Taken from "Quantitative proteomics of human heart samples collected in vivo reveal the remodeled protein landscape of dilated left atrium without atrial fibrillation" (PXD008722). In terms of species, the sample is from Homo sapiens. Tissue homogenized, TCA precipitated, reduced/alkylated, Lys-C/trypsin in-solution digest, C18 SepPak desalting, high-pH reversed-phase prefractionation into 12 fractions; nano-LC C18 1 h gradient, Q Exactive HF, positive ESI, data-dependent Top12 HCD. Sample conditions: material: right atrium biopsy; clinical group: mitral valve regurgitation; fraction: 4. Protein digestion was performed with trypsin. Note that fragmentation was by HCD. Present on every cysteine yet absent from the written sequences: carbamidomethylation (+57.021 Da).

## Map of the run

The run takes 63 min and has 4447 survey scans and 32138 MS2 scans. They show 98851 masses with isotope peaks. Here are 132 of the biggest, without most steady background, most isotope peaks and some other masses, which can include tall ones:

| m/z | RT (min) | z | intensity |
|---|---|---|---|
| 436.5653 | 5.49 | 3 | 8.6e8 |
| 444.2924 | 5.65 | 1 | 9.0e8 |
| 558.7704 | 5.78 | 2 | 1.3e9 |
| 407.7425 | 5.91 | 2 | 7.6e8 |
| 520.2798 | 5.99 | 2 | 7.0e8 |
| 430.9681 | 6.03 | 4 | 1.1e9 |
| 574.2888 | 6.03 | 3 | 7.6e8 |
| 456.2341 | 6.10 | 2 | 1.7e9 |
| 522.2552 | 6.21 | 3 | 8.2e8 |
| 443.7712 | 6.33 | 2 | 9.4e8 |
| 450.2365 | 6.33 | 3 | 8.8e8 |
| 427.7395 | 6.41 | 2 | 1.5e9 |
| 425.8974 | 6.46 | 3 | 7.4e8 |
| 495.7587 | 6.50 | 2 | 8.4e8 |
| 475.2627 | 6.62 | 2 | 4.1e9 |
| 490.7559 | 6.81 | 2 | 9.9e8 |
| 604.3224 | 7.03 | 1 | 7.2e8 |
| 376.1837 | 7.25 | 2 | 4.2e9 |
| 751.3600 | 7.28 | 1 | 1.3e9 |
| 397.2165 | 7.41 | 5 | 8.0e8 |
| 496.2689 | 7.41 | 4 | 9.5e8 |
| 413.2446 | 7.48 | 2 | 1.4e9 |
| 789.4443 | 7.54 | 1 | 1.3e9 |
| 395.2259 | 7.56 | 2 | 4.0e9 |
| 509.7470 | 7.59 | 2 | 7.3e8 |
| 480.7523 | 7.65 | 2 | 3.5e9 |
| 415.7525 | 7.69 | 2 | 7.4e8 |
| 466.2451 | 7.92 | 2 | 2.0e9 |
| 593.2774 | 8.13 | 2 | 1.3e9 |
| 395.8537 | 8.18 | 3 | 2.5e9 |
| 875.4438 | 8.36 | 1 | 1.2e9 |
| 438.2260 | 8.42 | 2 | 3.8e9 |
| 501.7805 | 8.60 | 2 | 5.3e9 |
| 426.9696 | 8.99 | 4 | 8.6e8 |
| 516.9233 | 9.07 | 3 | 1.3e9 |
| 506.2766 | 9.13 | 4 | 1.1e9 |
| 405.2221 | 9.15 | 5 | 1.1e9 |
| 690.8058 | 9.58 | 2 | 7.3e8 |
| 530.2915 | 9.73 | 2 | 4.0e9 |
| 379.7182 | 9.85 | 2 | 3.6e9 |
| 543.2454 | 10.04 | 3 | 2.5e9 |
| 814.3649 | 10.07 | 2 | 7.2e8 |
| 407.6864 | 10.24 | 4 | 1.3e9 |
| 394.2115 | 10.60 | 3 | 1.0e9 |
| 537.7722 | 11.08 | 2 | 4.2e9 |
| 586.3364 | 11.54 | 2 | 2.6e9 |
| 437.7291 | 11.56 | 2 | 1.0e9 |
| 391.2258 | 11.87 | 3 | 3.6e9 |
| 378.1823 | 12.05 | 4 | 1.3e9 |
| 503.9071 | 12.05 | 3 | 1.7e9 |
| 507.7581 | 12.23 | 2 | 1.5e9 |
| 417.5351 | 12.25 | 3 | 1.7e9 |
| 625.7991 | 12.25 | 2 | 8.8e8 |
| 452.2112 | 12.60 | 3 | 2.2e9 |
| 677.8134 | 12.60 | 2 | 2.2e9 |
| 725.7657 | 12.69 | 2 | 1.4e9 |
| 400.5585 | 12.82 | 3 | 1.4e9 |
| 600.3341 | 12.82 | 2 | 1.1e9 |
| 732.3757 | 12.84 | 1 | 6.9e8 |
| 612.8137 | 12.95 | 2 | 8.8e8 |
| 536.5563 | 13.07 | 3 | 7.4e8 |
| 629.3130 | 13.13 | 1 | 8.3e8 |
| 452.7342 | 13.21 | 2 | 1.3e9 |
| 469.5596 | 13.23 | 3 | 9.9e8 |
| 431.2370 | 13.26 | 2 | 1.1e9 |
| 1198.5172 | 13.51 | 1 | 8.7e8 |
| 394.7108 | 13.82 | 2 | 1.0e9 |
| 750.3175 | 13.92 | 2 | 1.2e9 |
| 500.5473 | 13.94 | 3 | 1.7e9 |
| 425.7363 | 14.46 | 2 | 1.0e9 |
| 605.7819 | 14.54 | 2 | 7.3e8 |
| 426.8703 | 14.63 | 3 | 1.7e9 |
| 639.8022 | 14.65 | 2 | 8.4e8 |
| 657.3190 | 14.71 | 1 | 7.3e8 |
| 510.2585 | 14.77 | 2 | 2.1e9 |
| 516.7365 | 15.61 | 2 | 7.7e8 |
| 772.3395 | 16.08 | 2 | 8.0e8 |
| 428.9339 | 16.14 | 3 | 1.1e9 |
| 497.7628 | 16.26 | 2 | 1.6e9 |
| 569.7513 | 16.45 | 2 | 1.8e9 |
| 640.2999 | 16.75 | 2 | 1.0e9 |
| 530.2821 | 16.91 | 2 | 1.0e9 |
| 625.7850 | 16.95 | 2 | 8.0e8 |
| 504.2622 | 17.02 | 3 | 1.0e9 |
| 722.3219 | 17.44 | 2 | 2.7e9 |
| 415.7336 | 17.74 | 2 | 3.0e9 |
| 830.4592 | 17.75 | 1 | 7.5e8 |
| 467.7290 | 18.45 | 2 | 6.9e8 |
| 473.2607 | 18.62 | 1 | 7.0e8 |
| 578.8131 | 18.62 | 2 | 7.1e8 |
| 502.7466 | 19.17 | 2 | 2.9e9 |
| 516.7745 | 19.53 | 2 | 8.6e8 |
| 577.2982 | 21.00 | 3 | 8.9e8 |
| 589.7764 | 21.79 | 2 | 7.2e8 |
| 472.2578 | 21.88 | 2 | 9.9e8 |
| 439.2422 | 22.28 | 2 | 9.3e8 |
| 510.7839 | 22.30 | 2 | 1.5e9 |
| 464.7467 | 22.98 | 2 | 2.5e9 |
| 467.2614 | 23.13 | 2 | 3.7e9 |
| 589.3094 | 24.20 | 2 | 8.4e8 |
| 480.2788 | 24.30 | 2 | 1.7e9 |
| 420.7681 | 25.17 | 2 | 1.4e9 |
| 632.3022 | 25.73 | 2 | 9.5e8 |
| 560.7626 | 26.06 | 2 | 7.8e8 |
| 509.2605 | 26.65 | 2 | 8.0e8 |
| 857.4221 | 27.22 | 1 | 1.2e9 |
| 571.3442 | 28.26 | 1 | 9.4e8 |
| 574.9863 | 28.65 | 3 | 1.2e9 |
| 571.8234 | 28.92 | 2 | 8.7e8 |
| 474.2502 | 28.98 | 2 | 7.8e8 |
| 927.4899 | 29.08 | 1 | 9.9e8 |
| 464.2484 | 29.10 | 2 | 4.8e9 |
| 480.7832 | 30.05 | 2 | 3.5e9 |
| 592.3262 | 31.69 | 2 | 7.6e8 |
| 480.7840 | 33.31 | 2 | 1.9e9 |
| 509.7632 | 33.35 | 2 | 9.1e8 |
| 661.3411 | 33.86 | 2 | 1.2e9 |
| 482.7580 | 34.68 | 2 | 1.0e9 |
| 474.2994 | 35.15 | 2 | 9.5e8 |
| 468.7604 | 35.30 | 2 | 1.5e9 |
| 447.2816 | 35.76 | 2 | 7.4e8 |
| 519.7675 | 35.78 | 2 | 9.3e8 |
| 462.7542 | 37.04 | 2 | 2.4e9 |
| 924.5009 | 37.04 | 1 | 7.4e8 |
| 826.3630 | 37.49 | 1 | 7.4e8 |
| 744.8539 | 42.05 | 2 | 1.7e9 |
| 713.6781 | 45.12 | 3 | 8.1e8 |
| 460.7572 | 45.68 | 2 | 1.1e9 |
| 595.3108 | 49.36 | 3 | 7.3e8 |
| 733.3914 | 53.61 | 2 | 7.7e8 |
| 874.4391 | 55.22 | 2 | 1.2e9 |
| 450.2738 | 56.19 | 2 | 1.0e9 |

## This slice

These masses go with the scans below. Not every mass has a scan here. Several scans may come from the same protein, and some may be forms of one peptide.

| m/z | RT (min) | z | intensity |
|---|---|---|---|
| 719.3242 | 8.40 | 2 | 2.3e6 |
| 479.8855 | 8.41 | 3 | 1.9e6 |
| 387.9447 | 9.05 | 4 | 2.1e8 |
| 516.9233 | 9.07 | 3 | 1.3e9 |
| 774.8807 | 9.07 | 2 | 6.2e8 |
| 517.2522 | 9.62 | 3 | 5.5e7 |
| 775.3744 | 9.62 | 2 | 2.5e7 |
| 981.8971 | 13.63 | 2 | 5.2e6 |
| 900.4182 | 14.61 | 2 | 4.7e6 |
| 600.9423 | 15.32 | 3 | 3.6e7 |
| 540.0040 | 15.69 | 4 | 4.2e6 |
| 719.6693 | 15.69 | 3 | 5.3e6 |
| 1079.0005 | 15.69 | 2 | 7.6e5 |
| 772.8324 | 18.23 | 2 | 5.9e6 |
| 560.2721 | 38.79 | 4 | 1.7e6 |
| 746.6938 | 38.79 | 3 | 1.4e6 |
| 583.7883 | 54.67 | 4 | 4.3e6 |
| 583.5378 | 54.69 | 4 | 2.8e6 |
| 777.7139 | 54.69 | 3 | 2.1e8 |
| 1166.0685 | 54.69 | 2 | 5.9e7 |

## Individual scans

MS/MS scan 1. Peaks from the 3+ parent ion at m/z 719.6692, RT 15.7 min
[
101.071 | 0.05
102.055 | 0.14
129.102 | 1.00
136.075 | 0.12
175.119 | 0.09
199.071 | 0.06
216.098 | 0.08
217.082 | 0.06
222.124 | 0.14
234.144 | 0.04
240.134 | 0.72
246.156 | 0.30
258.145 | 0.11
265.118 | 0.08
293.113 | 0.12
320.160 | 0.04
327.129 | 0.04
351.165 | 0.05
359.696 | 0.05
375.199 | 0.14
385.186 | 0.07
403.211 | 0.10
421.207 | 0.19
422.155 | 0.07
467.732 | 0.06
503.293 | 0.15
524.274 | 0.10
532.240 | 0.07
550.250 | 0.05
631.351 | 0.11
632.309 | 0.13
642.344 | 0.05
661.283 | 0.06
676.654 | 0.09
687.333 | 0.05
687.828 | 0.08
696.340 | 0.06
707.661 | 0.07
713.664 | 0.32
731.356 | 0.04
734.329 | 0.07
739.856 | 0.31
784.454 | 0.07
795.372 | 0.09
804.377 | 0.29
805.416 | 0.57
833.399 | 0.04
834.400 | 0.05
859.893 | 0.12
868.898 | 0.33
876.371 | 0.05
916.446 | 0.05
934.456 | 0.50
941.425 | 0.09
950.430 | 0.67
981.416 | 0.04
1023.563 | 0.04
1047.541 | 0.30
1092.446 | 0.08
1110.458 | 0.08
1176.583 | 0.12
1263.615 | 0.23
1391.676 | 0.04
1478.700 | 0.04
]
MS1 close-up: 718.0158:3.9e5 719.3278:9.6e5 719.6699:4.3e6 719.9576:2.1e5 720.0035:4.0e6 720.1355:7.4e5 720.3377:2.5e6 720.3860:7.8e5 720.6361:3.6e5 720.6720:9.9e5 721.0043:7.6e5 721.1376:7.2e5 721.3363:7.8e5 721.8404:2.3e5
Leading candidate: Q[Deamidated]KYEESQSELESSQKEAR, probability 99%
Source protein: Myosin-6 (MYH6, P13533) (or a close relative)
Explained peaks:
[
101.071 | 0.05 imm Q
102.055 | 0.14 a_1
129.102 | 1.00 unassigned
136.075 | 0.12 imm Y
175.119 | 0.09 y_1
199.071 | 0.06 internal ES-H2O
216.098 | 0.08 internal SQ
217.082 | 0.06 internal ES
222.124 | 0.14 unassigned
234.144 | 0.04 unassigned
240.134 | 0.72 b_2-H2O
246.156 | 0.30 y_2
258.145 | 0.11 b_2
265.118 | 0.08 internal YE-CO
293.113 | 0.12 internal YE
320.160 | 0.04 unassigned
327.129 | 0.04 unassigned
351.165 | 0.05 unassigned
359.696 | 0.05 y_6²⁺
375.199 | 0.14 y_3
385.186 | 0.07 unassigned
403.211 | 0.10 y_7²⁺
421.207 | 0.19 b_3
422.155 | 0.07 internal YEE
467.732 | 0.06 y_8²⁺
503.293 | 0.15 y_4
524.274 | 0.10 y_9²⁺
532.240 | 0.07 b_4-H2O
550.250 | 0.05 b_4
631.351 | 0.11 y_5
632.309 | 0.13 y_11²⁺
642.344 | 0.05 unassigned
661.283 | 0.06 b_5-H2O
676.654 | 0.09 y_17³⁺
687.333 | 0.05 y_12-H2O²⁺
687.828 | 0.08 y_12-NH3²⁺
696.340 | 0.06 y_12²⁺
707.661 | 0.07 unassigned
713.664 | 0.32 prec-H2O³⁺
731.356 | 0.04 unassigned
734.329 | 0.07 unassigned
739.856 | 0.31 y_13²⁺
784.454 | 0.07 unassigned
795.372 | 0.09 y_14-H2O²⁺
804.377 | 0.29 y_14²⁺
805.416 | 0.57 y_7
833.399 | 0.04 unassigned
834.400 | 0.05 unassigned
859.893 | 0.12 y_15-H2O²⁺
868.898 | 0.33 y_15²⁺
876.371 | 0.05 b_7-H2O
916.446 | 0.05 y_8-H2O
934.456 | 0.50 y_8
941.425 | 0.09 y_16-H2O²⁺
950.430 | 0.67 y_16²⁺
981.416 | 0.04 b_8
1023.563 | 0.04 unassigned
1047.541 | 0.30 y_9
1092.446 | 0.08 b_9-H2O
1110.458 | 0.08 b_9
1176.583 | 0.12 y_10
1263.615 | 0.23 y_11
1391.676 | 0.04 y_12
1478.700 | 0.04 y_13
]

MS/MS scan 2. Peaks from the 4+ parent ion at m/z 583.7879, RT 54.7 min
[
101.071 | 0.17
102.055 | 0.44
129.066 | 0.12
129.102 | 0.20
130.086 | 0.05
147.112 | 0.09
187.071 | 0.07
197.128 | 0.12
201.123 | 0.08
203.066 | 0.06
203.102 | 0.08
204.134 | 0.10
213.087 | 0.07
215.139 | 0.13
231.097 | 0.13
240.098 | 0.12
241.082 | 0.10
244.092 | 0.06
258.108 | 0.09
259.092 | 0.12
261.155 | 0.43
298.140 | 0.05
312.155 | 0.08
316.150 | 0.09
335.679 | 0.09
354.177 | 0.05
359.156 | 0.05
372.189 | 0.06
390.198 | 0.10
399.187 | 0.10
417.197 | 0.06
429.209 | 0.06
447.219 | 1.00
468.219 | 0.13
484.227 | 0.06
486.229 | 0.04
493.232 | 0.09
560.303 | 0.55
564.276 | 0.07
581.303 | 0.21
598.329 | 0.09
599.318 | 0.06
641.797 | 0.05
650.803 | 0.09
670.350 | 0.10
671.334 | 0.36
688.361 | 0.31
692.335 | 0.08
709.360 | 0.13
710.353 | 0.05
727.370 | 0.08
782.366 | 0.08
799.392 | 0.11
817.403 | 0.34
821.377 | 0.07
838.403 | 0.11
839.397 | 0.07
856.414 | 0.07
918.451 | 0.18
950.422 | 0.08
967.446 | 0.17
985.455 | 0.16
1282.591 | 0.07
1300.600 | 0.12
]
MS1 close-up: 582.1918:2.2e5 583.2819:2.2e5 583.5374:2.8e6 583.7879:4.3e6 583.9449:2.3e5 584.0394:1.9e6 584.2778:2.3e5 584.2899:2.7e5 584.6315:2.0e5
Leading candidate: ENKNLQEEISDLTEQLGEGGK as its M+1 isotope, probability 99%
Source protein: Myosin-6 (MYH6, P13533)
Explained peaks:
[
101.071 | 0.17 imm Q
102.055 | 0.44 a_1
129.066 | 0.12 unassigned
129.102 | 0.20 y_1-H2O
130.086 | 0.05 y_1-NH3
147.112 | 0.09 y_1
187.071 | 0.07 internal GE
197.128 | 0.12 internal LT-H2O
201.123 | 0.08 internal IS
203.066 | 0.06 internal SD
203.102 | 0.08 internal TE-CO
204.134 | 0.10 y_2
213.087 | 0.07 internal TE-H2O
215.139 | 0.13 internal LT
231.097 | 0.13 internal TE
240.098 | 0.12 internal QE-H2O
241.082 | 0.10 internal EE-H2O
244.092 | 0.06 b_2
258.108 | 0.09 internal QE
259.092 | 0.12 internal EE
261.155 | 0.43 y_3
298.140 | 0.05 internal ISD-H2O
312.155 | 0.08 unassigned
316.150 | 0.09 internal ISD
335.679 | 0.09 y_7-H2O²⁺
354.177 | 0.05 b_3-H2O
359.156 | 0.05 internal TEQ
372.189 | 0.06 b_3
390.198 | 0.10 y_4
399.187 | 0.10 unassigned
417.197 | 0.06 internal SDLT
429.209 | 0.06 y_5-H2O
447.219 | 1.00 y_5
468.219 | 0.13 b_4-H2O
484.227 | 0.06 b_8-H2O²⁺
486.229 | 0.04 b_4
493.232 | 0.09 b_8²⁺
560.303 | 0.55 y_6
564.276 | 0.07 unassigned
581.303 | 0.21 b_5-H2O
598.329 | 0.09 unassigned
599.318 | 0.06 b_5
641.797 | 0.05 b_11-H2O²⁺
650.803 | 0.09 b_11²⁺
670.350 | 0.10 y_7-H2O
671.334 | 0.36 y_7-NH3
688.361 | 0.31 y_7
692.335 | 0.08 unassigned
709.360 | 0.13 b_6-H2O
710.353 | 0.05 unassigned
727.370 | 0.08 b_6
782.366 | 0.08 unassigned
799.392 | 0.11 y_8-H2O
817.403 | 0.34 y_8
821.377 | 0.07 unassigned
838.403 | 0.11 b_7-H2O
839.397 | 0.07 unassigned
856.414 | 0.07 b_7
918.451 | 0.18 y_9
950.422 | 0.08 unassigned
967.446 | 0.17 b_8-H2O
985.455 | 0.16 b_8
1282.591 | 0.07 b_11-H2O
1300.600 | 0.12 b_11
]

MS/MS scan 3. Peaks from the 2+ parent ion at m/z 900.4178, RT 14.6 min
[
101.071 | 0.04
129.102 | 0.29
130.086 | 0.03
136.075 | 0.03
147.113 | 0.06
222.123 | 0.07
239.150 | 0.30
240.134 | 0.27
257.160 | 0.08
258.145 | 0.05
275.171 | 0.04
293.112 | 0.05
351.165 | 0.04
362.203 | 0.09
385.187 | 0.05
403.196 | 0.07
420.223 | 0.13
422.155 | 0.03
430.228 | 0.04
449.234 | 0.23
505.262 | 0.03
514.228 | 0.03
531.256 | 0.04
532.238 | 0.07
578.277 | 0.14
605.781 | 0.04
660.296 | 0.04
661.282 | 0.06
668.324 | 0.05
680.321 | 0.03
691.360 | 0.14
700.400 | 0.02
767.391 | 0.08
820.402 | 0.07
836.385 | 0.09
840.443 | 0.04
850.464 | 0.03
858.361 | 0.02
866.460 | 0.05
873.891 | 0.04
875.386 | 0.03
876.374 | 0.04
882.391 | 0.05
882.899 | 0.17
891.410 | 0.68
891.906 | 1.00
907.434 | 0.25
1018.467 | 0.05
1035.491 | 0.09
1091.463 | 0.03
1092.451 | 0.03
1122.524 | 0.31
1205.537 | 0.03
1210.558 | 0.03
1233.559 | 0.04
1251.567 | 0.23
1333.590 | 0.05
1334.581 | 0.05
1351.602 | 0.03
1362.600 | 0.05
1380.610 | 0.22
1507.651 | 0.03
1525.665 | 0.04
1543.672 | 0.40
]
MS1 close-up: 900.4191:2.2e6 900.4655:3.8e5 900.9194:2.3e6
Leading candidate: QKYEESQSELESSQK, probability 99%
Source protein: Myosin-6 (MYH6, P13533) (or a close relative)
Explained peaks:
[
101.071 | 0.04 a_1
129.102 | 0.29 y_1-H2O
130.086 | 0.03 y_1-NH3
136.075 | 0.03 imm Y
147.113 | 0.06 y_1
222.123 | 0.07 unassigned
239.150 | 0.30 b_2-H2O
240.134 | 0.27 b_2-NH3
257.160 | 0.08 b_2
258.145 | 0.05 y_2-NH3
275.171 | 0.04 y_2
293.112 | 0.05 internal YE
351.165 | 0.04 unassigned
362.203 | 0.09 y_3
385.187 | 0.05 unassigned
403.196 | 0.07 b_3-NH3
420.223 | 0.13 b_3
422.155 | 0.03 internal YEE
430.228 | 0.04 unassigned
449.234 | 0.23 y_4
505.262 | 0.03 unassigned
514.228 | 0.03 unassigned
531.256 | 0.04 b_4-H2O
532.238 | 0.07 b_4-NH3
578.277 | 0.14 y_5
605.781 | 0.04 unassigned
660.296 | 0.04 b_5-H2O
661.282 | 0.06 b_5-NH3
668.324 | 0.05 unassigned
680.321 | 0.03 unassigned
691.360 | 0.14 y_6
700.400 | 0.02 unassigned
767.391 | 0.08 unassigned
820.402 | 0.07 y_7
836.385 | 0.09 y_14²⁺
840.443 | 0.04 unassigned
850.464 | 0.03 unassigned
858.361 | 0.02 unassigned
866.460 | 0.05 unassigned
873.891 | 0.04 unassigned
875.386 | 0.03 b_7-H2O
876.374 | 0.04 b_7-NH3
882.391 | 0.05 unassigned
882.899 | 0.17 unassigned
891.410 | 0.68 prec-H2O²⁺
891.906 | 1.00 prec-NH3²⁺
907.434 | 0.25 y_8
1018.467 | 0.05 y_9-NH3
1035.491 | 0.09 y_9
1091.463 | 0.03 b_9-H2O
1092.451 | 0.03 b_9-NH3
1122.524 | 0.31 y_10
1205.537 | 0.03 b_10-NH3
1210.558 | 0.03 unassigned
1233.559 | 0.04 y_11-H2O
1251.567 | 0.23 y_11
1333.590 | 0.05 b_11-H2O
1334.581 | 0.05 b_11-NH3
1351.602 | 0.03 b_11
1362.600 | 0.05 y_12-H2O
1380.610 | 0.22 y_12
1507.651 | 0.03 b_13-H2O
1525.665 | 0.04 b_13
1543.672 | 0.40 y_13
]

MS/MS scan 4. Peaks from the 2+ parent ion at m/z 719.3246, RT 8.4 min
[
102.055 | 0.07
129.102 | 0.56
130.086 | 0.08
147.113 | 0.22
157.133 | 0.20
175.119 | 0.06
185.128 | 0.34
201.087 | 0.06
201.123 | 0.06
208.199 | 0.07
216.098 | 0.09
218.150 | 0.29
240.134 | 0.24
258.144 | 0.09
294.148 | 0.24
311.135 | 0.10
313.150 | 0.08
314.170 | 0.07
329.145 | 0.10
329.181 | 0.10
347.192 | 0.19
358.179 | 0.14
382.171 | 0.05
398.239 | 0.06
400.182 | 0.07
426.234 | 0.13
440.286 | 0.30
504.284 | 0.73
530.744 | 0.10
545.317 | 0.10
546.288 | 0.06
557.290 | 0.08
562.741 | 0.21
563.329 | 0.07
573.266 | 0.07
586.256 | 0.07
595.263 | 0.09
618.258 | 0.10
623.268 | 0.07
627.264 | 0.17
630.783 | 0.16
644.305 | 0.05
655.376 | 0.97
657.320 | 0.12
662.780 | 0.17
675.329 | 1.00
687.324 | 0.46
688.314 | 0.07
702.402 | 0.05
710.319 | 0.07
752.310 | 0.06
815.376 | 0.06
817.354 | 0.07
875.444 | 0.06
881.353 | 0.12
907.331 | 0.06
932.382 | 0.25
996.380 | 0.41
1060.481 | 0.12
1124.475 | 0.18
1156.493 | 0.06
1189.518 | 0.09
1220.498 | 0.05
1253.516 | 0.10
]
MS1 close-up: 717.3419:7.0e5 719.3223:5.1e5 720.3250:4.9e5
Leading candidate: LAEKDEEM[Oxidation]EQ[Deamidated]AK, probability 99%
Source protein: Myosin-6 (MYH6, P13533) (or a close relative)
Explained peaks:
[
102.055 | 0.07 imm E
129.102 | 0.56 y_1-H2O
130.086 | 0.08 y_1-NH3
147.113 | 0.22 y_1
157.133 | 0.20 a_2
175.119 | 0.06 unassigned
185.128 | 0.34 b_2
201.087 | 0.06 unassigned
201.123 | 0.06 y_2-NH3
208.199 | 0.07 unassigned
216.098 | 0.09 unassigned
218.150 | 0.29 y_2
240.134 | 0.24 unassigned
258.144 | 0.09 unassigned
294.148 | 0.24 unassigned
311.135 | 0.10 unassigned
313.150 | 0.08 unassigned
314.170 | 0.07 b_3
329.145 | 0.10 unassigned
329.181 | 0.10 y_3-H2O
347.192 | 0.19 y_3
358.179 | 0.14 unassigned
382.171 | 0.05 unassigned
398.239 | 0.06 unassigned
400.182 | 0.07 unassigned
426.234 | 0.13 unassigned
440.286 | 0.30 unassigned
504.284 | 0.73 unassigned
530.744 | 0.10 y_9-CH4SO²⁺
545.317 | 0.10 unassigned
546.288 | 0.06 unassigned
557.290 | 0.08 b_5
562.741 | 0.21 y_9²⁺
563.329 | 0.07 unassigned
573.266 | 0.07 unassigned
586.256 | 0.07 unassigned
595.263 | 0.09 y_10-CH4SO²⁺
618.258 | 0.10 y_10-H2O²⁺
623.268 | 0.07 y_5
627.264 | 0.17 y_10²⁺
630.783 | 0.16 y_11-CH4SO²⁺
644.305 | 0.05 unassigned
655.376 | 0.97 unassigned
657.320 | 0.12 unassigned
662.780 | 0.17 y_11²⁺
675.329 | 1.00 unassigned
687.324 | 0.46 prec-CH4SO²⁺
688.314 | 0.07 y_6-CH4SO
702.402 | 0.05 unassigned
710.319 | 0.07 prec-H2O²⁺
752.310 | 0.06 y_6
815.376 | 0.06 b_7
817.354 | 0.07 y_7-CH4SO
875.444 | 0.06 unassigned
881.353 | 0.12 y_7
907.331 | 0.06 unassigned
932.382 | 0.25 y_8-CH4SO
996.380 | 0.41 y_8
1060.481 | 0.12 y_9-CH4SO
1124.475 | 0.18 y_9
1156.493 | 0.06 b_10-CH4SO
1189.518 | 0.09 y_10-CH4SO
1220.498 | 0.05 b_10
1253.516 | 0.10 y_10
]

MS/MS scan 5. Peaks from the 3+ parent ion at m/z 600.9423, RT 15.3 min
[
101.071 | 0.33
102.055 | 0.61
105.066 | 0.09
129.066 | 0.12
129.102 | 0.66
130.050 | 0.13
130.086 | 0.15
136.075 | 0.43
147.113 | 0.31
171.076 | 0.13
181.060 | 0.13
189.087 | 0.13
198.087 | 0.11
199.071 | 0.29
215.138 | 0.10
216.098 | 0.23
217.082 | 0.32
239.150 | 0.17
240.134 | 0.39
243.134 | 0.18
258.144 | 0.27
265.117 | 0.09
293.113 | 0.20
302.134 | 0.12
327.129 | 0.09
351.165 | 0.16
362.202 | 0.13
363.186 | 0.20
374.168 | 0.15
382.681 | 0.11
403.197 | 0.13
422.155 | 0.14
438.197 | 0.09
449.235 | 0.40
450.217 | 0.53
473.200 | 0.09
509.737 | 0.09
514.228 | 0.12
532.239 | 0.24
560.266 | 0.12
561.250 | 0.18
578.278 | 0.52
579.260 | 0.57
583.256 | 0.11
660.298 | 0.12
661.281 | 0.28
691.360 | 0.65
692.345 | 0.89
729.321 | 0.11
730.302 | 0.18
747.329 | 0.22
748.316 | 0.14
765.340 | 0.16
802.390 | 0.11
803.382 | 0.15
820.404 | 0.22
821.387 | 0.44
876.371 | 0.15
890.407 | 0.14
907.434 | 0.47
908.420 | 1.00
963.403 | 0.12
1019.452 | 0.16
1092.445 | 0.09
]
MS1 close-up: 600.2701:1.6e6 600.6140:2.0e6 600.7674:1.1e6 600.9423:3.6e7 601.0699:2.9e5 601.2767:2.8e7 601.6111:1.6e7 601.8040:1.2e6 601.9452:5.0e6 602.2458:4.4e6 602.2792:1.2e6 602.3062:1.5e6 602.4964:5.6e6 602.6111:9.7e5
Compared with scan 3, the neutral mass is about 0.98 Da heavier. Shared peaks include that scan's y_1. Moved by the same mass: that scan's y_3 to 363.186, y_4 to 450.217, y_5 to 579.260, y_6 to 692.345, y_7 to 821.387.
Leading candidate: QKYEESQSELESSQ[Deamidated]K, probability 60% / QKYEESQ[Deamidated]SELESSQK, probability 20%
Source protein: Myosin-6 (MYH6, P13533) (or a close relative), if the peptide is right
Explained peaks for the leading candidate:
[
101.071 | 0.33 a_1
102.055 | 0.61 imm E
105.066 | 0.09 unassigned
129.066 | 0.12 unassigned
129.102 | 0.66 y_1-H2O
130.050 | 0.13 unassigned
130.086 | 0.15 y_1-NH3
136.075 | 0.43 imm Y
147.113 | 0.31 y_1
171.076 | 0.13 unassigned
181.060 | 0.13 unassigned
189.087 | 0.13 internal ES-CO
198.087 | 0.11 internal SQ-H2O
199.071 | 0.29 internal ES-H2O
215.138 | 0.10 internal EL-CO
216.098 | 0.23 internal SQ
217.082 | 0.32 internal ES
239.150 | 0.17 b_2-H2O
240.134 | 0.39 b_2-NH3
243.134 | 0.18 internal EL
258.144 | 0.27 y_2-H2O
265.117 | 0.09 internal YE-CO
293.113 | 0.20 internal YE
302.134 | 0.12 unassigned
327.129 | 0.09 unassigned
351.165 | 0.16 unassigned
362.202 | 0.13 unassigned
363.186 | 0.20 y_3
374.168 | 0.15 b_6-H2O²⁺
382.681 | 0.11 unassigned
403.197 | 0.13 b_3-NH3
422.155 | 0.14 internal YEE
438.197 | 0.09 b_7-H2O²⁺
449.235 | 0.40 unassigned
450.217 | 0.53 y_4
473.200 | 0.09 unassigned
509.737 | 0.09 y_9-H2O²⁺
514.228 | 0.12 unassigned
532.239 | 0.24 b_4-NH3
560.266 | 0.12 unassigned
561.250 | 0.18 y_5-H2O
578.278 | 0.52 unassigned
579.260 | 0.57 y_5
583.256 | 0.11 unassigned
660.298 | 0.12 b_5-H2O
661.281 | 0.28 b_5-NH3
691.360 | 0.65 unassigned
692.345 | 0.89 y_6
729.321 | 0.11 unassigned
730.302 | 0.18 unassigned
747.329 | 0.22 b_6-H2O
748.316 | 0.14 b_6-NH3
765.340 | 0.16 b_6
802.390 | 0.11 unassigned
803.382 | 0.15 y_7-H2O
820.404 | 0.22 unassigned
821.387 | 0.44 y_7
876.371 | 0.15 b_7-NH3
890.407 | 0.14 y_8-H2O
907.434 | 0.47 unassigned
908.420 | 1.00 y_8
963.403 | 0.12 b_8-NH3
1019.452 | 0.16 y_9-NH3
1092.445 | 0.09 b_9-NH3
]

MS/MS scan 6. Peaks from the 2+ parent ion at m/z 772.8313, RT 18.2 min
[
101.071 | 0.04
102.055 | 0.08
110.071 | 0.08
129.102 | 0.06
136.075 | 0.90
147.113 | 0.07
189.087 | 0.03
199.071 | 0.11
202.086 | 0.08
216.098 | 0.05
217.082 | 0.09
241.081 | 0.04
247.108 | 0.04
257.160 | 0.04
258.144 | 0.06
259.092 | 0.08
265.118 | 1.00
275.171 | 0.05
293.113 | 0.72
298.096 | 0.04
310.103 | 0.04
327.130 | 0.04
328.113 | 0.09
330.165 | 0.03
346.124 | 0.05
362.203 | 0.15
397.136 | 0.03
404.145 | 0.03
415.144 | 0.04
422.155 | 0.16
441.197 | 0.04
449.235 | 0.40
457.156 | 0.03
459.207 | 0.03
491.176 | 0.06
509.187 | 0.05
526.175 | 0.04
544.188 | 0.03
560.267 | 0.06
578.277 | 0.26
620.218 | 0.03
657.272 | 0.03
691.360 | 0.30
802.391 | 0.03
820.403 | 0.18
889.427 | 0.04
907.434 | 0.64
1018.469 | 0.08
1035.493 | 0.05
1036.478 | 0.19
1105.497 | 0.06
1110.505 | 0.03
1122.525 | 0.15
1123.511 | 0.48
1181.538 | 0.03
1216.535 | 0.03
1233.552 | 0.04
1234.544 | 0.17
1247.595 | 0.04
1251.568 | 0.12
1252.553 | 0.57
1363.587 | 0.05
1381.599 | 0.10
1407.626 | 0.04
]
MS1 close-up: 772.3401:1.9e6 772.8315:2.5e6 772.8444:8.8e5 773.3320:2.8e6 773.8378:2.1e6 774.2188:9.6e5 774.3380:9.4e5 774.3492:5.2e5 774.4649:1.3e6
Against scan 3, the neutral mass is about 255.17 Da lighter. Shared peaks include that scan's y_1, y_2, y_3, y_4, y_5, y_6, y_7 and y_8.
Leading candidate: YEESQ[Deamidated]SELESSQK, probability 99%
Source protein: Myosin-6 (MYH6, P13533) (or a close relative)
Explained peaks:
[
101.071 | 0.04 imm Q
102.055 | 0.08 imm E
110.071 | 0.08 unassigned
129.102 | 0.06 y_1-H2O
136.075 | 0.90 imm Y
147.113 | 0.07 y_1
189.087 | 0.03 internal ES-CO
199.071 | 0.11 internal ES-H2O
202.086 | 0.08 unassigned
216.098 | 0.05 internal SQ
217.082 | 0.09 internal ES
241.081 | 0.04 internal EE-H2O
247.108 | 0.04 unassigned
257.160 | 0.04 y_2-H2O
258.144 | 0.06 y_2-NH3
259.092 | 0.08 internal EE
265.118 | 1.00 a_2
275.171 | 0.05 y_2
293.113 | 0.72 b_2
298.096 | 0.04 unassigned
310.103 | 0.04 unassigned
327.130 | 0.04 unassigned
328.113 | 0.09 internal EES-H2O
330.165 | 0.03 internal SEL
346.124 | 0.05 internal EES
362.203 | 0.15 y_3
397.136 | 0.03 unassigned
404.145 | 0.03 b_3-H2O
415.144 | 0.04 unassigned
422.155 | 0.16 b_3
441.197 | 0.04 unassigned
449.235 | 0.40 y_4
457.156 | 0.03 unassigned
459.207 | 0.03 internal Q[Deamidated]SEL
491.176 | 0.06 b_4-H2O
509.187 | 0.05 b_4
526.175 | 0.04 unassigned
544.188 | 0.03 unassigned
560.267 | 0.06 y_5-H2O
578.277 | 0.26 y_5
620.218 | 0.03 b_5-H2O
657.272 | 0.03 unassigned
691.360 | 0.30 y_6
802.391 | 0.03 y_7-H2O
820.403 | 0.18 y_7
889.427 | 0.04 y_8-H2O
907.434 | 0.64 y_8
1018.469 | 0.08 y_9-H2O
1035.493 | 0.05 unassigned
1036.478 | 0.19 y_9
1105.497 | 0.06 y_10-H2O
1110.505 | 0.03 unassigned
1122.525 | 0.15 unassigned
1123.511 | 0.48 y_10
1181.538 | 0.03 unassigned
1216.535 | 0.03 unassigned
1233.552 | 0.04 unassigned
1234.544 | 0.17 y_11-H2O
1247.595 | 0.04 unassigned
1251.568 | 0.12 unassigned
1252.553 | 0.57 y_11
1363.587 | 0.05 y_12-H2O
1381.599 | 0.10 y_12
1407.626 | 0.04 unassigned
]

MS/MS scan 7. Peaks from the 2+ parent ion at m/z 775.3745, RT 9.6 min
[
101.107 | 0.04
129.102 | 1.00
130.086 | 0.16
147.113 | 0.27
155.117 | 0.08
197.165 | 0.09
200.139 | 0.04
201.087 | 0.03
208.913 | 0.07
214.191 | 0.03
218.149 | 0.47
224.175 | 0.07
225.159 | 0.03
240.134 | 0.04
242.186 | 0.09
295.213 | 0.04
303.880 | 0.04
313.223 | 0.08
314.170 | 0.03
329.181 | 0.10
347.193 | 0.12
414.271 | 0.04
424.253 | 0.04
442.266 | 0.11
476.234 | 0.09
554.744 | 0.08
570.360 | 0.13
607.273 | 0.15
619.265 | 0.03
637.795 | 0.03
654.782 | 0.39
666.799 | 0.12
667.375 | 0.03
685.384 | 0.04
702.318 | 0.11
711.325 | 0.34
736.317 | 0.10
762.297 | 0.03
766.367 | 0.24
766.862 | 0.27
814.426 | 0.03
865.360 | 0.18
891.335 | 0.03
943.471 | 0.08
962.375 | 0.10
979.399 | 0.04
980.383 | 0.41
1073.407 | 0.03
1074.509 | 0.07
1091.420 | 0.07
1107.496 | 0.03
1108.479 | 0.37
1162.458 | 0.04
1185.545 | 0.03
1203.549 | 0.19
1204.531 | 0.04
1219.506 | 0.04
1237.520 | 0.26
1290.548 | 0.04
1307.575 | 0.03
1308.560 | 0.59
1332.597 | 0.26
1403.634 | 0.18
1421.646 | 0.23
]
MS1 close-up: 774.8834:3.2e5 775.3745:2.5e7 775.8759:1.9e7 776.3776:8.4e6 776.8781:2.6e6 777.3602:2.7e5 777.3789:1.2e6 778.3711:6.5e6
Relative to scan 4, this peptide measures about 112.10 Da heavier. Shared peaks include scan 4's y_1, y_2 and y_3. Moved by the same mass: scan 4's b_10 to 1332.597 (b_11 here), y_8 to 1108.479 (y_9 here).
Leading candidate: KLAEKDEEMEQ[Deamidated]AK, probability 99%
Source protein: Myosin-6 (MYH6, P13533) (or a close relative)
Explained peaks:
[
101.107 | 0.04 a_1
129.102 | 1.00 y_1-H2O
130.086 | 0.16 y_1-NH3
147.113 | 0.27 y_1
155.117 | 0.08 unassigned
197.165 | 0.09 unassigned
200.139 | 0.04 y_2-H2O
201.087 | 0.03 internal AE
208.913 | 0.07 unassigned
214.191 | 0.03 a_2
218.149 | 0.47 y_2
224.175 | 0.07 b_2-H2O
225.159 | 0.03 b_2-NH3
240.134 | 0.04 unassigned
242.186 | 0.09 b_2
295.213 | 0.04 b_3-H2O
303.880 | 0.04 unassigned
313.223 | 0.08 b_3
314.170 | 0.03 internal LAE
329.181 | 0.10 y_3-H2O
347.193 | 0.12 y_3
414.271 | 0.04 a_4
424.253 | 0.04 b_4-H2O
442.266 | 0.11 b_4
476.234 | 0.09 y_4
554.744 | 0.08 y_9²⁺
570.360 | 0.13 b_5
607.273 | 0.15 y_5
619.265 | 0.03 y_10²⁺
637.795 | 0.03 unassigned
654.782 | 0.39 y_11²⁺
666.799 | 0.12 b_11²⁺
667.375 | 0.03 b_6-H2O
685.384 | 0.04 b_6
702.318 | 0.11 b_12²⁺
711.325 | 0.34 y_12²⁺
736.317 | 0.10 y_6
762.297 | 0.03 unassigned
766.367 | 0.24 prec-H2O²⁺
766.862 | 0.27 prec-NH3²⁺
814.426 | 0.03 b_7
865.360 | 0.18 y_7
891.335 | 0.03 unassigned
943.471 | 0.08 b_8
962.375 | 0.10 y_8-H2O
979.399 | 0.04 unassigned
980.383 | 0.41 y_8
1073.407 | 0.03 unassigned
1074.509 | 0.07 b_9
1091.420 | 0.07 unassigned
1107.496 | 0.03 unassigned
1108.479 | 0.37 y_9
1162.458 | 0.04 unassigned
1185.545 | 0.03 b_10-H2O
1203.549 | 0.19 b_10
1204.531 | 0.04 unassigned
1219.506 | 0.04 y_10-H2O
1237.520 | 0.26 y_10
1290.548 | 0.04 y_11-H2O
1307.575 | 0.03 unassigned
1308.560 | 0.59 y_11
1332.597 | 0.26 b_11
1403.634 | 0.18 b_12
1421.646 | 0.23 y_12
]

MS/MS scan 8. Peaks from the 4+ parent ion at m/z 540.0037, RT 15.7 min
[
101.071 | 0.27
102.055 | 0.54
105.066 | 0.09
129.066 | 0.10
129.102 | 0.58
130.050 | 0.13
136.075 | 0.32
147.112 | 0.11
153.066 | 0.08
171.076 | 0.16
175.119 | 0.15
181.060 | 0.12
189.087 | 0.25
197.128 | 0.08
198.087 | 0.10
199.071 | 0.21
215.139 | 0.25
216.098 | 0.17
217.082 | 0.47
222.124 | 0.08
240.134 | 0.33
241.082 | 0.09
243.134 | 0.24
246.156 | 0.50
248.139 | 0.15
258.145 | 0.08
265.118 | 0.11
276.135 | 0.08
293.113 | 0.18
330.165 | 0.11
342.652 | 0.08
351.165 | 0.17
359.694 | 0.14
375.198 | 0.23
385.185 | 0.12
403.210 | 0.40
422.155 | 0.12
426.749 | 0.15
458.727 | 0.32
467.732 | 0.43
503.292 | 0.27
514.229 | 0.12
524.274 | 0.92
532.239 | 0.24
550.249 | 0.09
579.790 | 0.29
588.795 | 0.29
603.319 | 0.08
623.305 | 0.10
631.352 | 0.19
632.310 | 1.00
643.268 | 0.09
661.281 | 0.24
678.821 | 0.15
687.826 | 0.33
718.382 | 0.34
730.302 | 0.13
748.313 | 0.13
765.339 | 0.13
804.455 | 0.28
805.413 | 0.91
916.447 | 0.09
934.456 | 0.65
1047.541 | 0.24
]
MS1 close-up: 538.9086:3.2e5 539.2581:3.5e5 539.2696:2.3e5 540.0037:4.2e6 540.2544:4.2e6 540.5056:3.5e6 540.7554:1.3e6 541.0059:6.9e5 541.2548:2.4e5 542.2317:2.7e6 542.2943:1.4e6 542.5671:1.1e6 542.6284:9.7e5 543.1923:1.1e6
Same neutral mass as scan 1, at another charge and at about the same time. Shared peaks include scan 1's y_6²⁺, y_7, y_7²⁺, y_8, y_8²⁺, y_9, y_9²⁺ and y_11²⁺.
Leading candidate: Q[Deamidated]KYEESQSELESSQKEAR, probability 98%
Source protein: Myosin-6 (MYH6, P13533) (or a close relative)
Explained peaks:
[
101.071 | 0.27 imm Q
102.055 | 0.54 a_1
105.066 | 0.09 unassigned
129.066 | 0.10 unassigned
129.102 | 0.58 unassigned
130.050 | 0.13 unassigned
136.075 | 0.32 imm Y
147.112 | 0.11 unassigned
153.066 | 0.08 unassigned
171.076 | 0.16 unassigned
175.119 | 0.15 y_1
181.060 | 0.12 unassigned
189.087 | 0.25 internal ES-CO
197.128 | 0.08 unassigned
198.087 | 0.10 internal SQ-H2O
199.071 | 0.21 internal ES-H2O
215.139 | 0.25 internal EL-CO
216.098 | 0.17 internal SQ
217.082 | 0.47 internal ES
222.124 | 0.08 unassigned
240.134 | 0.33 y_6³⁺
241.082 | 0.09 unassigned
243.134 | 0.24 internal EL
246.156 | 0.50 y_2
248.139 | 0.15 unassigned
258.145 | 0.08 b_2
265.118 | 0.11 internal YE-CO
276.135 | 0.08 unassigned
293.113 | 0.18 internal YE
330.165 | 0.11 internal SEL
342.652 | 0.08 unassigned
351.165 | 0.17 unassigned
359.694 | 0.14 y_6²⁺
375.198 | 0.23 y_3
385.185 | 0.12 unassigned
403.210 | 0.40 y_7²⁺
422.155 | 0.12 internal YEE
426.749 | 0.15 unassigned
458.727 | 0.32 y_8-H2O²⁺
467.732 | 0.43 y_8²⁺
503.292 | 0.27 y_4
514.229 | 0.12 unassigned
524.274 | 0.92 y_9²⁺
532.239 | 0.24 b_4-H2O
550.249 | 0.09 b_4
579.790 | 0.29 y_10-H2O²⁺
588.795 | 0.29 y_10²⁺
603.319 | 0.08 unassigned
623.305 | 0.10 y_11-H2O²⁺
631.352 | 0.19 y_5
632.310 | 1.00 y_11²⁺
643.268 | 0.09 unassigned
661.281 | 0.24 b_5-H2O
678.821 | 0.15 unassigned
687.826 | 0.33 y_12-NH3²⁺
718.382 | 0.34 y_6
730.302 | 0.13 unassigned
748.313 | 0.13 b_6-H2O
765.339 | 0.13 unassigned
804.455 | 0.28 unassigned
805.413 | 0.91 y_7
916.447 | 0.09 y_8-H2O
934.456 | 0.65 y_8
1047.541 | 0.24 y_9
]

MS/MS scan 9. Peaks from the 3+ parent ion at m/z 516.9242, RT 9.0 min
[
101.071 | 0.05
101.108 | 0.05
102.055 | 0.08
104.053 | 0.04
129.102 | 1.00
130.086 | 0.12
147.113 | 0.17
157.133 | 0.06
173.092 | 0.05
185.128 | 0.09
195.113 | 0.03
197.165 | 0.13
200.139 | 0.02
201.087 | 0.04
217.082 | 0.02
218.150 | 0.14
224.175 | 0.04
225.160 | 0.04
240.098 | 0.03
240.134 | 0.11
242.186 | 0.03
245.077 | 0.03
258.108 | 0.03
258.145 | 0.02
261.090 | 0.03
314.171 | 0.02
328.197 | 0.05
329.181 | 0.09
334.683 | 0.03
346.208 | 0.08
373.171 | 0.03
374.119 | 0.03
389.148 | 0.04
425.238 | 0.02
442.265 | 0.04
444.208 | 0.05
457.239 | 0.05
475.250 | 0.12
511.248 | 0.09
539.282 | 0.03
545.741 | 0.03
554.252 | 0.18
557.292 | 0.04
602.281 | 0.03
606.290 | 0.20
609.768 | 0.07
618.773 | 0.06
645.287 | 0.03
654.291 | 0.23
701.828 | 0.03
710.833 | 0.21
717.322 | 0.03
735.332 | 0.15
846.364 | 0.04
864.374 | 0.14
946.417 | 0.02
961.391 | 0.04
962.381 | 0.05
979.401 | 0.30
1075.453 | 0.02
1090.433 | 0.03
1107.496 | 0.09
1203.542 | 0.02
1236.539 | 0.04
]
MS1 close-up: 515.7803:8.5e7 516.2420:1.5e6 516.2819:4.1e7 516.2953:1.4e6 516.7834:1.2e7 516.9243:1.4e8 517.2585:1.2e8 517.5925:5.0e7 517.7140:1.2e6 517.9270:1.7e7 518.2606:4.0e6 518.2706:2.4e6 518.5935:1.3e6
Relative to scan 7, the neutral mass is about 0.98 Da lighter. Shared peaks include scan 7's b_2, b_4, y_1 and y_2. Moved by the same mass, divided by the ion's charge: scan 7's b_12²⁺ to 701.828, y_3 to 346.208, y_4 to 475.250, y_5 to 606.290, y_6 to 735.332.
Leading candidate: KLAEKDEEMEQAK, probability 99%
Source protein: Myosin-6 (MYH6, P13533) (or a close relative)
Explained peaks:
[
101.071 | 0.05 imm Q
101.108 | 0.05 a_1
102.055 | 0.08 imm E
104.053 | 0.04 imm M
129.102 | 1.00 y_1-H2O
130.086 | 0.12 y_1-NH3
147.113 | 0.17 y_1
157.133 | 0.06 internal LA-CO
173.092 | 0.05 internal AE-CO
185.128 | 0.09 internal LA
195.113 | 0.03 unassigned
197.165 | 0.13 unassigned
200.139 | 0.02 y_2-H2O
201.087 | 0.04 internal AE
217.082 | 0.02 internal DE-CO
218.150 | 0.14 y_2
224.175 | 0.04 b_2-H2O
225.160 | 0.04 b_2-NH3
240.098 | 0.03 internal EQ-H2O
240.134 | 0.11 internal EK-H2O
242.186 | 0.03 b_2
245.077 | 0.03 internal DE
258.108 | 0.03 internal EQ
258.145 | 0.02 internal EK
261.090 | 0.03 internal EM
314.171 | 0.02 internal LAE
328.197 | 0.05 y_3-H2O
329.181 | 0.09 y_3-NH3
334.683 | 0.03 b_6-NH3²⁺
346.208 | 0.08 y_3
373.171 | 0.03 internal EKD
374.119 | 0.03 internal DEE
389.148 | 0.04 internal MEQ
425.238 | 0.02 b_4-NH3
442.265 | 0.04 b_4
444.208 | 0.05 internal AEKD
457.239 | 0.05 y_4-H2O
475.250 | 0.12 y_4
511.248 | 0.09 prec-NH3³⁺
539.282 | 0.03 unassigned
545.741 | 0.03 y_9-NH3²⁺
554.252 | 0.18 y_9²⁺
557.292 | 0.04 unassigned
602.281 | 0.03 b_10²⁺
606.290 | 0.20 y_5
609.768 | 0.07 y_10-H2O²⁺
618.773 | 0.06 y_10²⁺
645.287 | 0.03 y_11-H2O²⁺
654.291 | 0.23 y_11²⁺
701.828 | 0.03 b_12²⁺
710.833 | 0.21 y_12²⁺
717.322 | 0.03 y_6-H2O
735.332 | 0.15 y_6
846.364 | 0.04 y_7-H2O
864.374 | 0.14 y_7
946.417 | 0.02 unassigned
961.391 | 0.04 y_8-H2O
962.381 | 0.05 y_8-NH3
979.401 | 0.30 y_8
1075.453 | 0.02 unassigned
1090.433 | 0.03 unassigned
1107.496 | 0.09 y_9
1203.542 | 0.02 unassigned
1236.539 | 0.04 y_10
]

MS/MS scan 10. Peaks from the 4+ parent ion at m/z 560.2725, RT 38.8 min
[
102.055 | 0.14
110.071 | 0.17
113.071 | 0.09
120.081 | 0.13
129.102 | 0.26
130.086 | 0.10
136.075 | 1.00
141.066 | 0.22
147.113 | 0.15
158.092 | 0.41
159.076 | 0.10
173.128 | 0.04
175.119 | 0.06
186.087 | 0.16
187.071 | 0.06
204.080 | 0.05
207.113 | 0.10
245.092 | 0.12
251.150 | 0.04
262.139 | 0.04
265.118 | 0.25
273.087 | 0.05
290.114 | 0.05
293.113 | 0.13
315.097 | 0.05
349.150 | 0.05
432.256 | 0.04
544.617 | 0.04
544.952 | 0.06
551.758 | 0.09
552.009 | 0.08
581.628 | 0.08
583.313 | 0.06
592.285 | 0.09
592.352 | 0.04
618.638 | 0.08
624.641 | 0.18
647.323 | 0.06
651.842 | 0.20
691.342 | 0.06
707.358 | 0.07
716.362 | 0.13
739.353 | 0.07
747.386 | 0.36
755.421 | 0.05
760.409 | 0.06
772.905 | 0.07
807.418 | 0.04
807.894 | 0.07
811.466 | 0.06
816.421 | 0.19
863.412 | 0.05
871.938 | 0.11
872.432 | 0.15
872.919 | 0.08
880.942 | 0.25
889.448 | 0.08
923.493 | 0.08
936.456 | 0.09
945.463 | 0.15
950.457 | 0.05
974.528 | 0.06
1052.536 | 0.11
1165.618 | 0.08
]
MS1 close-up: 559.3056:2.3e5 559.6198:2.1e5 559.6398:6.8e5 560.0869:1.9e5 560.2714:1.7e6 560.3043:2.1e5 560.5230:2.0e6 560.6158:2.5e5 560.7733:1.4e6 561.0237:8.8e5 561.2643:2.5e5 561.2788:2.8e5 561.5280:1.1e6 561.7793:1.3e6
Leading candidate: NAYEESLEHLETFKREN[Deamidated]K, probability 98%
Source protein: Myosin-6 (MYH6, P13533) (or a close relative)
Explained peaks:
[
102.055 | 0.14 imm E
110.071 | 0.17 imm H
113.071 | 0.09 unassigned
120.081 | 0.13 imm F
129.102 | 0.26 y_1-H2O
130.086 | 0.10 y_1-NH3
136.075 | 1.00 imm Y
141.066 | 0.22 unassigned
147.113 | 0.15 y_1
158.092 | 0.41 a_2
159.076 | 0.10 unassigned
173.128 | 0.04 unassigned
175.119 | 0.06 unassigned
186.087 | 0.16 b_2
187.071 | 0.06 unassigned
204.080 | 0.05 unassigned
207.113 | 0.10 unassigned
245.092 | 0.12 unassigned
251.150 | 0.04 internal HL
262.139 | 0.04 y_2
265.118 | 0.25 internal YE-CO
273.087 | 0.05 unassigned
290.114 | 0.05 unassigned
293.113 | 0.13 internal YE
315.097 | 0.05 unassigned
349.150 | 0.05 b_3
432.256 | 0.04 unassigned
544.617 | 0.04 y_13³⁺
544.952 | 0.06 y_13³⁺ iso1
551.758 | 0.09 unassigned
552.009 | 0.08 unassigned
581.628 | 0.08 unassigned
583.313 | 0.06 y_9²⁺
592.285 | 0.09 unassigned
592.352 | 0.04 unassigned
618.638 | 0.08 unassigned
624.641 | 0.18 unassigned
647.323 | 0.06 unassigned
651.842 | 0.20 y_10²⁺
691.342 | 0.06 unassigned
707.358 | 0.07 y_11-H2O²⁺
716.362 | 0.13 y_11²⁺
739.353 | 0.07 unassigned
747.386 | 0.36 unassigned
755.421 | 0.05 unassigned
760.409 | 0.06 unassigned
772.905 | 0.07 y_12²⁺
807.418 | 0.04 y_13-H2O²⁺
807.894 | 0.07 unassigned
811.466 | 0.06 unassigned
816.421 | 0.19 y_13²⁺
863.412 | 0.05 unassigned
871.938 | 0.11 y_14-H2O²⁺
872.432 | 0.15 y_14-NH3²⁺
872.919 | 0.08 unassigned
880.942 | 0.25 y_14²⁺
889.448 | 0.08 unassigned
923.493 | 0.08 y_7
936.456 | 0.09 y_15-H2O²⁺
945.463 | 0.15 y_15²⁺
950.457 | 0.05 unassigned
974.528 | 0.06 unassigned
1052.536 | 0.11 y_8
1165.618 | 0.08 y_9
]

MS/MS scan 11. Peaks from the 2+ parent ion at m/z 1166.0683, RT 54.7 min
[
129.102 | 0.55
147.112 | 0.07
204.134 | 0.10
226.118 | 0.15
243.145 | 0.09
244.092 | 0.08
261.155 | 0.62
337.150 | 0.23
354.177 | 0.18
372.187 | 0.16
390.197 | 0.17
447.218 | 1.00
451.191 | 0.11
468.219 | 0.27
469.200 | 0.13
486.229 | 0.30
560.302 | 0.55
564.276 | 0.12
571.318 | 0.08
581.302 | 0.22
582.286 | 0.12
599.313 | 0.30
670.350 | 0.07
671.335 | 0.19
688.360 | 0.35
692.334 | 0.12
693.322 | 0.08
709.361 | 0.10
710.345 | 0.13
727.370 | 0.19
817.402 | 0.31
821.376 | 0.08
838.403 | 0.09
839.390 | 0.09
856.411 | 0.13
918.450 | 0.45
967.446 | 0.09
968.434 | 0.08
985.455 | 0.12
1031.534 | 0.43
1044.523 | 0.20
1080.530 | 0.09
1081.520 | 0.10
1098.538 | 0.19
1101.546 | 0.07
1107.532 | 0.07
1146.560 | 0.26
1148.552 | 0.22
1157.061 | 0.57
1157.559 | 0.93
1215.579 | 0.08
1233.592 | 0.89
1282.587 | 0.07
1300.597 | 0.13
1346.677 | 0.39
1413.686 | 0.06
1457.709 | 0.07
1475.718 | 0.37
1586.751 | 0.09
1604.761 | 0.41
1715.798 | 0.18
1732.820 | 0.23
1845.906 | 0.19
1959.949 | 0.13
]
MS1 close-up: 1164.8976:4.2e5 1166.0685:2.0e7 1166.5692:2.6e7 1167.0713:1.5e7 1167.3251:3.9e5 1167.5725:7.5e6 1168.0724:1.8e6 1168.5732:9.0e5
Leading candidate: ENKNLQEEISDLTEQLGEGGK, probability 99%
Source protein: Myosin-6 (MYH6, P13533)
Explained peaks:
[
129.102 | 0.55 y_1-H2O
147.112 | 0.07 y_1
204.134 | 0.10 y_2
226.118 | 0.15 unassigned
243.145 | 0.09 y_3-H2O
244.092 | 0.08 b_2
261.155 | 0.62 y_3
337.150 | 0.23 unassigned
354.177 | 0.18 b_3-H2O
372.187 | 0.16 b_3
390.197 | 0.17 y_4
447.218 | 1.00 y_5
451.191 | 0.11 unassigned
468.219 | 0.27 b_4-H2O
469.200 | 0.13 b_4-NH3
486.229 | 0.30 b_4
560.302 | 0.55 y_6
564.276 | 0.12 unassigned
571.318 | 0.08 a_5
581.302 | 0.22 b_5-H2O
582.286 | 0.12 b_5-NH3
599.313 | 0.30 b_5
670.350 | 0.07 y_7-H2O
671.335 | 0.19 y_7-NH3
688.360 | 0.35 y_7
692.334 | 0.12 unassigned
693.322 | 0.08 unassigned
709.361 | 0.10 b_6-H2O
710.345 | 0.13 b_6-NH3
727.370 | 0.19 b_6
817.402 | 0.31 y_8
821.376 | 0.08 unassigned
838.403 | 0.09 b_7-H2O
839.390 | 0.09 b_7-NH3
856.411 | 0.13 b_7
918.450 | 0.45 y_9
967.446 | 0.09 b_8-H2O
968.434 | 0.08 b_8-NH3
985.455 | 0.12 b_8
1031.534 | 0.43 y_10
1044.523 | 0.20 y_19²⁺
1080.530 | 0.09 b_9-H2O
1081.520 | 0.10 b_9-NH3
1098.538 | 0.19 b_9
1101.546 | 0.07 y_20²⁺
1107.532 | 0.07 unassigned
1146.560 | 0.26 y_11
1148.552 | 0.22 unassigned
1157.061 | 0.57 prec-H2O²⁺
1157.559 | 0.93 prec-NH3²⁺
1215.579 | 0.08 y_12-H2O
1233.592 | 0.89 y_12
1282.587 | 0.07 b_11-H2O
1300.597 | 0.13 b_11
1346.677 | 0.39 y_13
1413.686 | 0.06 b_12
1457.709 | 0.07 y_14-H2O
1475.718 | 0.37 y_14
1586.751 | 0.09 y_15-H2O
1604.761 | 0.41 y_15
1715.798 | 0.18 y_16-NH3
1732.820 | 0.23 y_16
1845.906 | 0.19 y_17
1959.949 | 0.13 y_18
]

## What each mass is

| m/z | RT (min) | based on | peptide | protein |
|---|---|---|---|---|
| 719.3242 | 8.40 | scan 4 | LAEKDEEM[Oxidation]EQ[Deamidated]AK | MYH6 (or a close relative) |
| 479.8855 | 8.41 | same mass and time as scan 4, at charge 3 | LAEKDEEM[Oxidation]EQ[Deamidated]AK | MYH6 (or a close relative) |
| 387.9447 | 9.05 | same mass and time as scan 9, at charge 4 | KLAEKDEEMEQAK | MYH6 (or a close relative) |
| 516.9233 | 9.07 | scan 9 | KLAEKDEEMEQAK | MYH6 (or a close relative) |
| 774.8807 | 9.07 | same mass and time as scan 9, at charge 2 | KLAEKDEEMEQAK | MYH6 (or a close relative) |
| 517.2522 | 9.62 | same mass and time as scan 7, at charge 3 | KLAEKDEEMEQ[Deamidated]AK | MYH6 (or a close relative) |
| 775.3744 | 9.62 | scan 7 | KLAEKDEEMEQ[Deamidated]AK | MYH6 (or a close relative) |
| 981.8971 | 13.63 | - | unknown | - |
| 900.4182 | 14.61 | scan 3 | QKYEESQSELESSQK | MYH6 (or a close relative) |
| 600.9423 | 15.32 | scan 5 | QKYEESQSELESSQ[Deamidated]K (uncertain) | MYH6 (or a close relative), if the peptide is right |
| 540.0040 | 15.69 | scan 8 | Q[Deamidated]KYEESQSELESSQKEAR | MYH6 (or a close relative) |
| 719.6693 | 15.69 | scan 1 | Q[Deamidated]KYEESQSELESSQKEAR | MYH6 (or a close relative) |
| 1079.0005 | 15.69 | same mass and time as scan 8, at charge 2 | Q[Deamidated]KYEESQSELESSQKEAR | MYH6 (or a close relative) |
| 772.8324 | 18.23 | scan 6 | YEESQ[Deamidated]SELESSQK | MYH6 (or a close relative) |
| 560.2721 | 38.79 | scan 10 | NAYEESLEHLETFKREN[Deamidated]K | MYH6 (or a close relative) |
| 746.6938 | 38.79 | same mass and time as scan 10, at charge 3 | NAYEESLEHLETFKREN[Deamidated]K | MYH6 (or a close relative) |
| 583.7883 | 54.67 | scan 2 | ENKNLQEEISDLTEQLGEGGK as its M+1 isotope | MYH6 |
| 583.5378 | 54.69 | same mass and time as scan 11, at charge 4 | ENKNLQEEISDLTEQLGEGGK | MYH6 |
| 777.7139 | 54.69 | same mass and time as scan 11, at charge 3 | ENKNLQEEISDLTEQLGEGGK | MYH6 |
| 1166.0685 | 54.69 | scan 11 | ENKNLQEEISDLTEQLGEGGK | MYH6 |

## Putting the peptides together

- Scans 1, 2, 3, 4, 6, 7, 8, 9, 10 and 11: 7 peptides of Myosin-6 (MYH6, P13533). These scans cover residues 1460-1477, 1488-1523 and 1577-1589 of its 1939 residues. 6 of the peptides could also come from a close relative. Scan 5 may belong here too.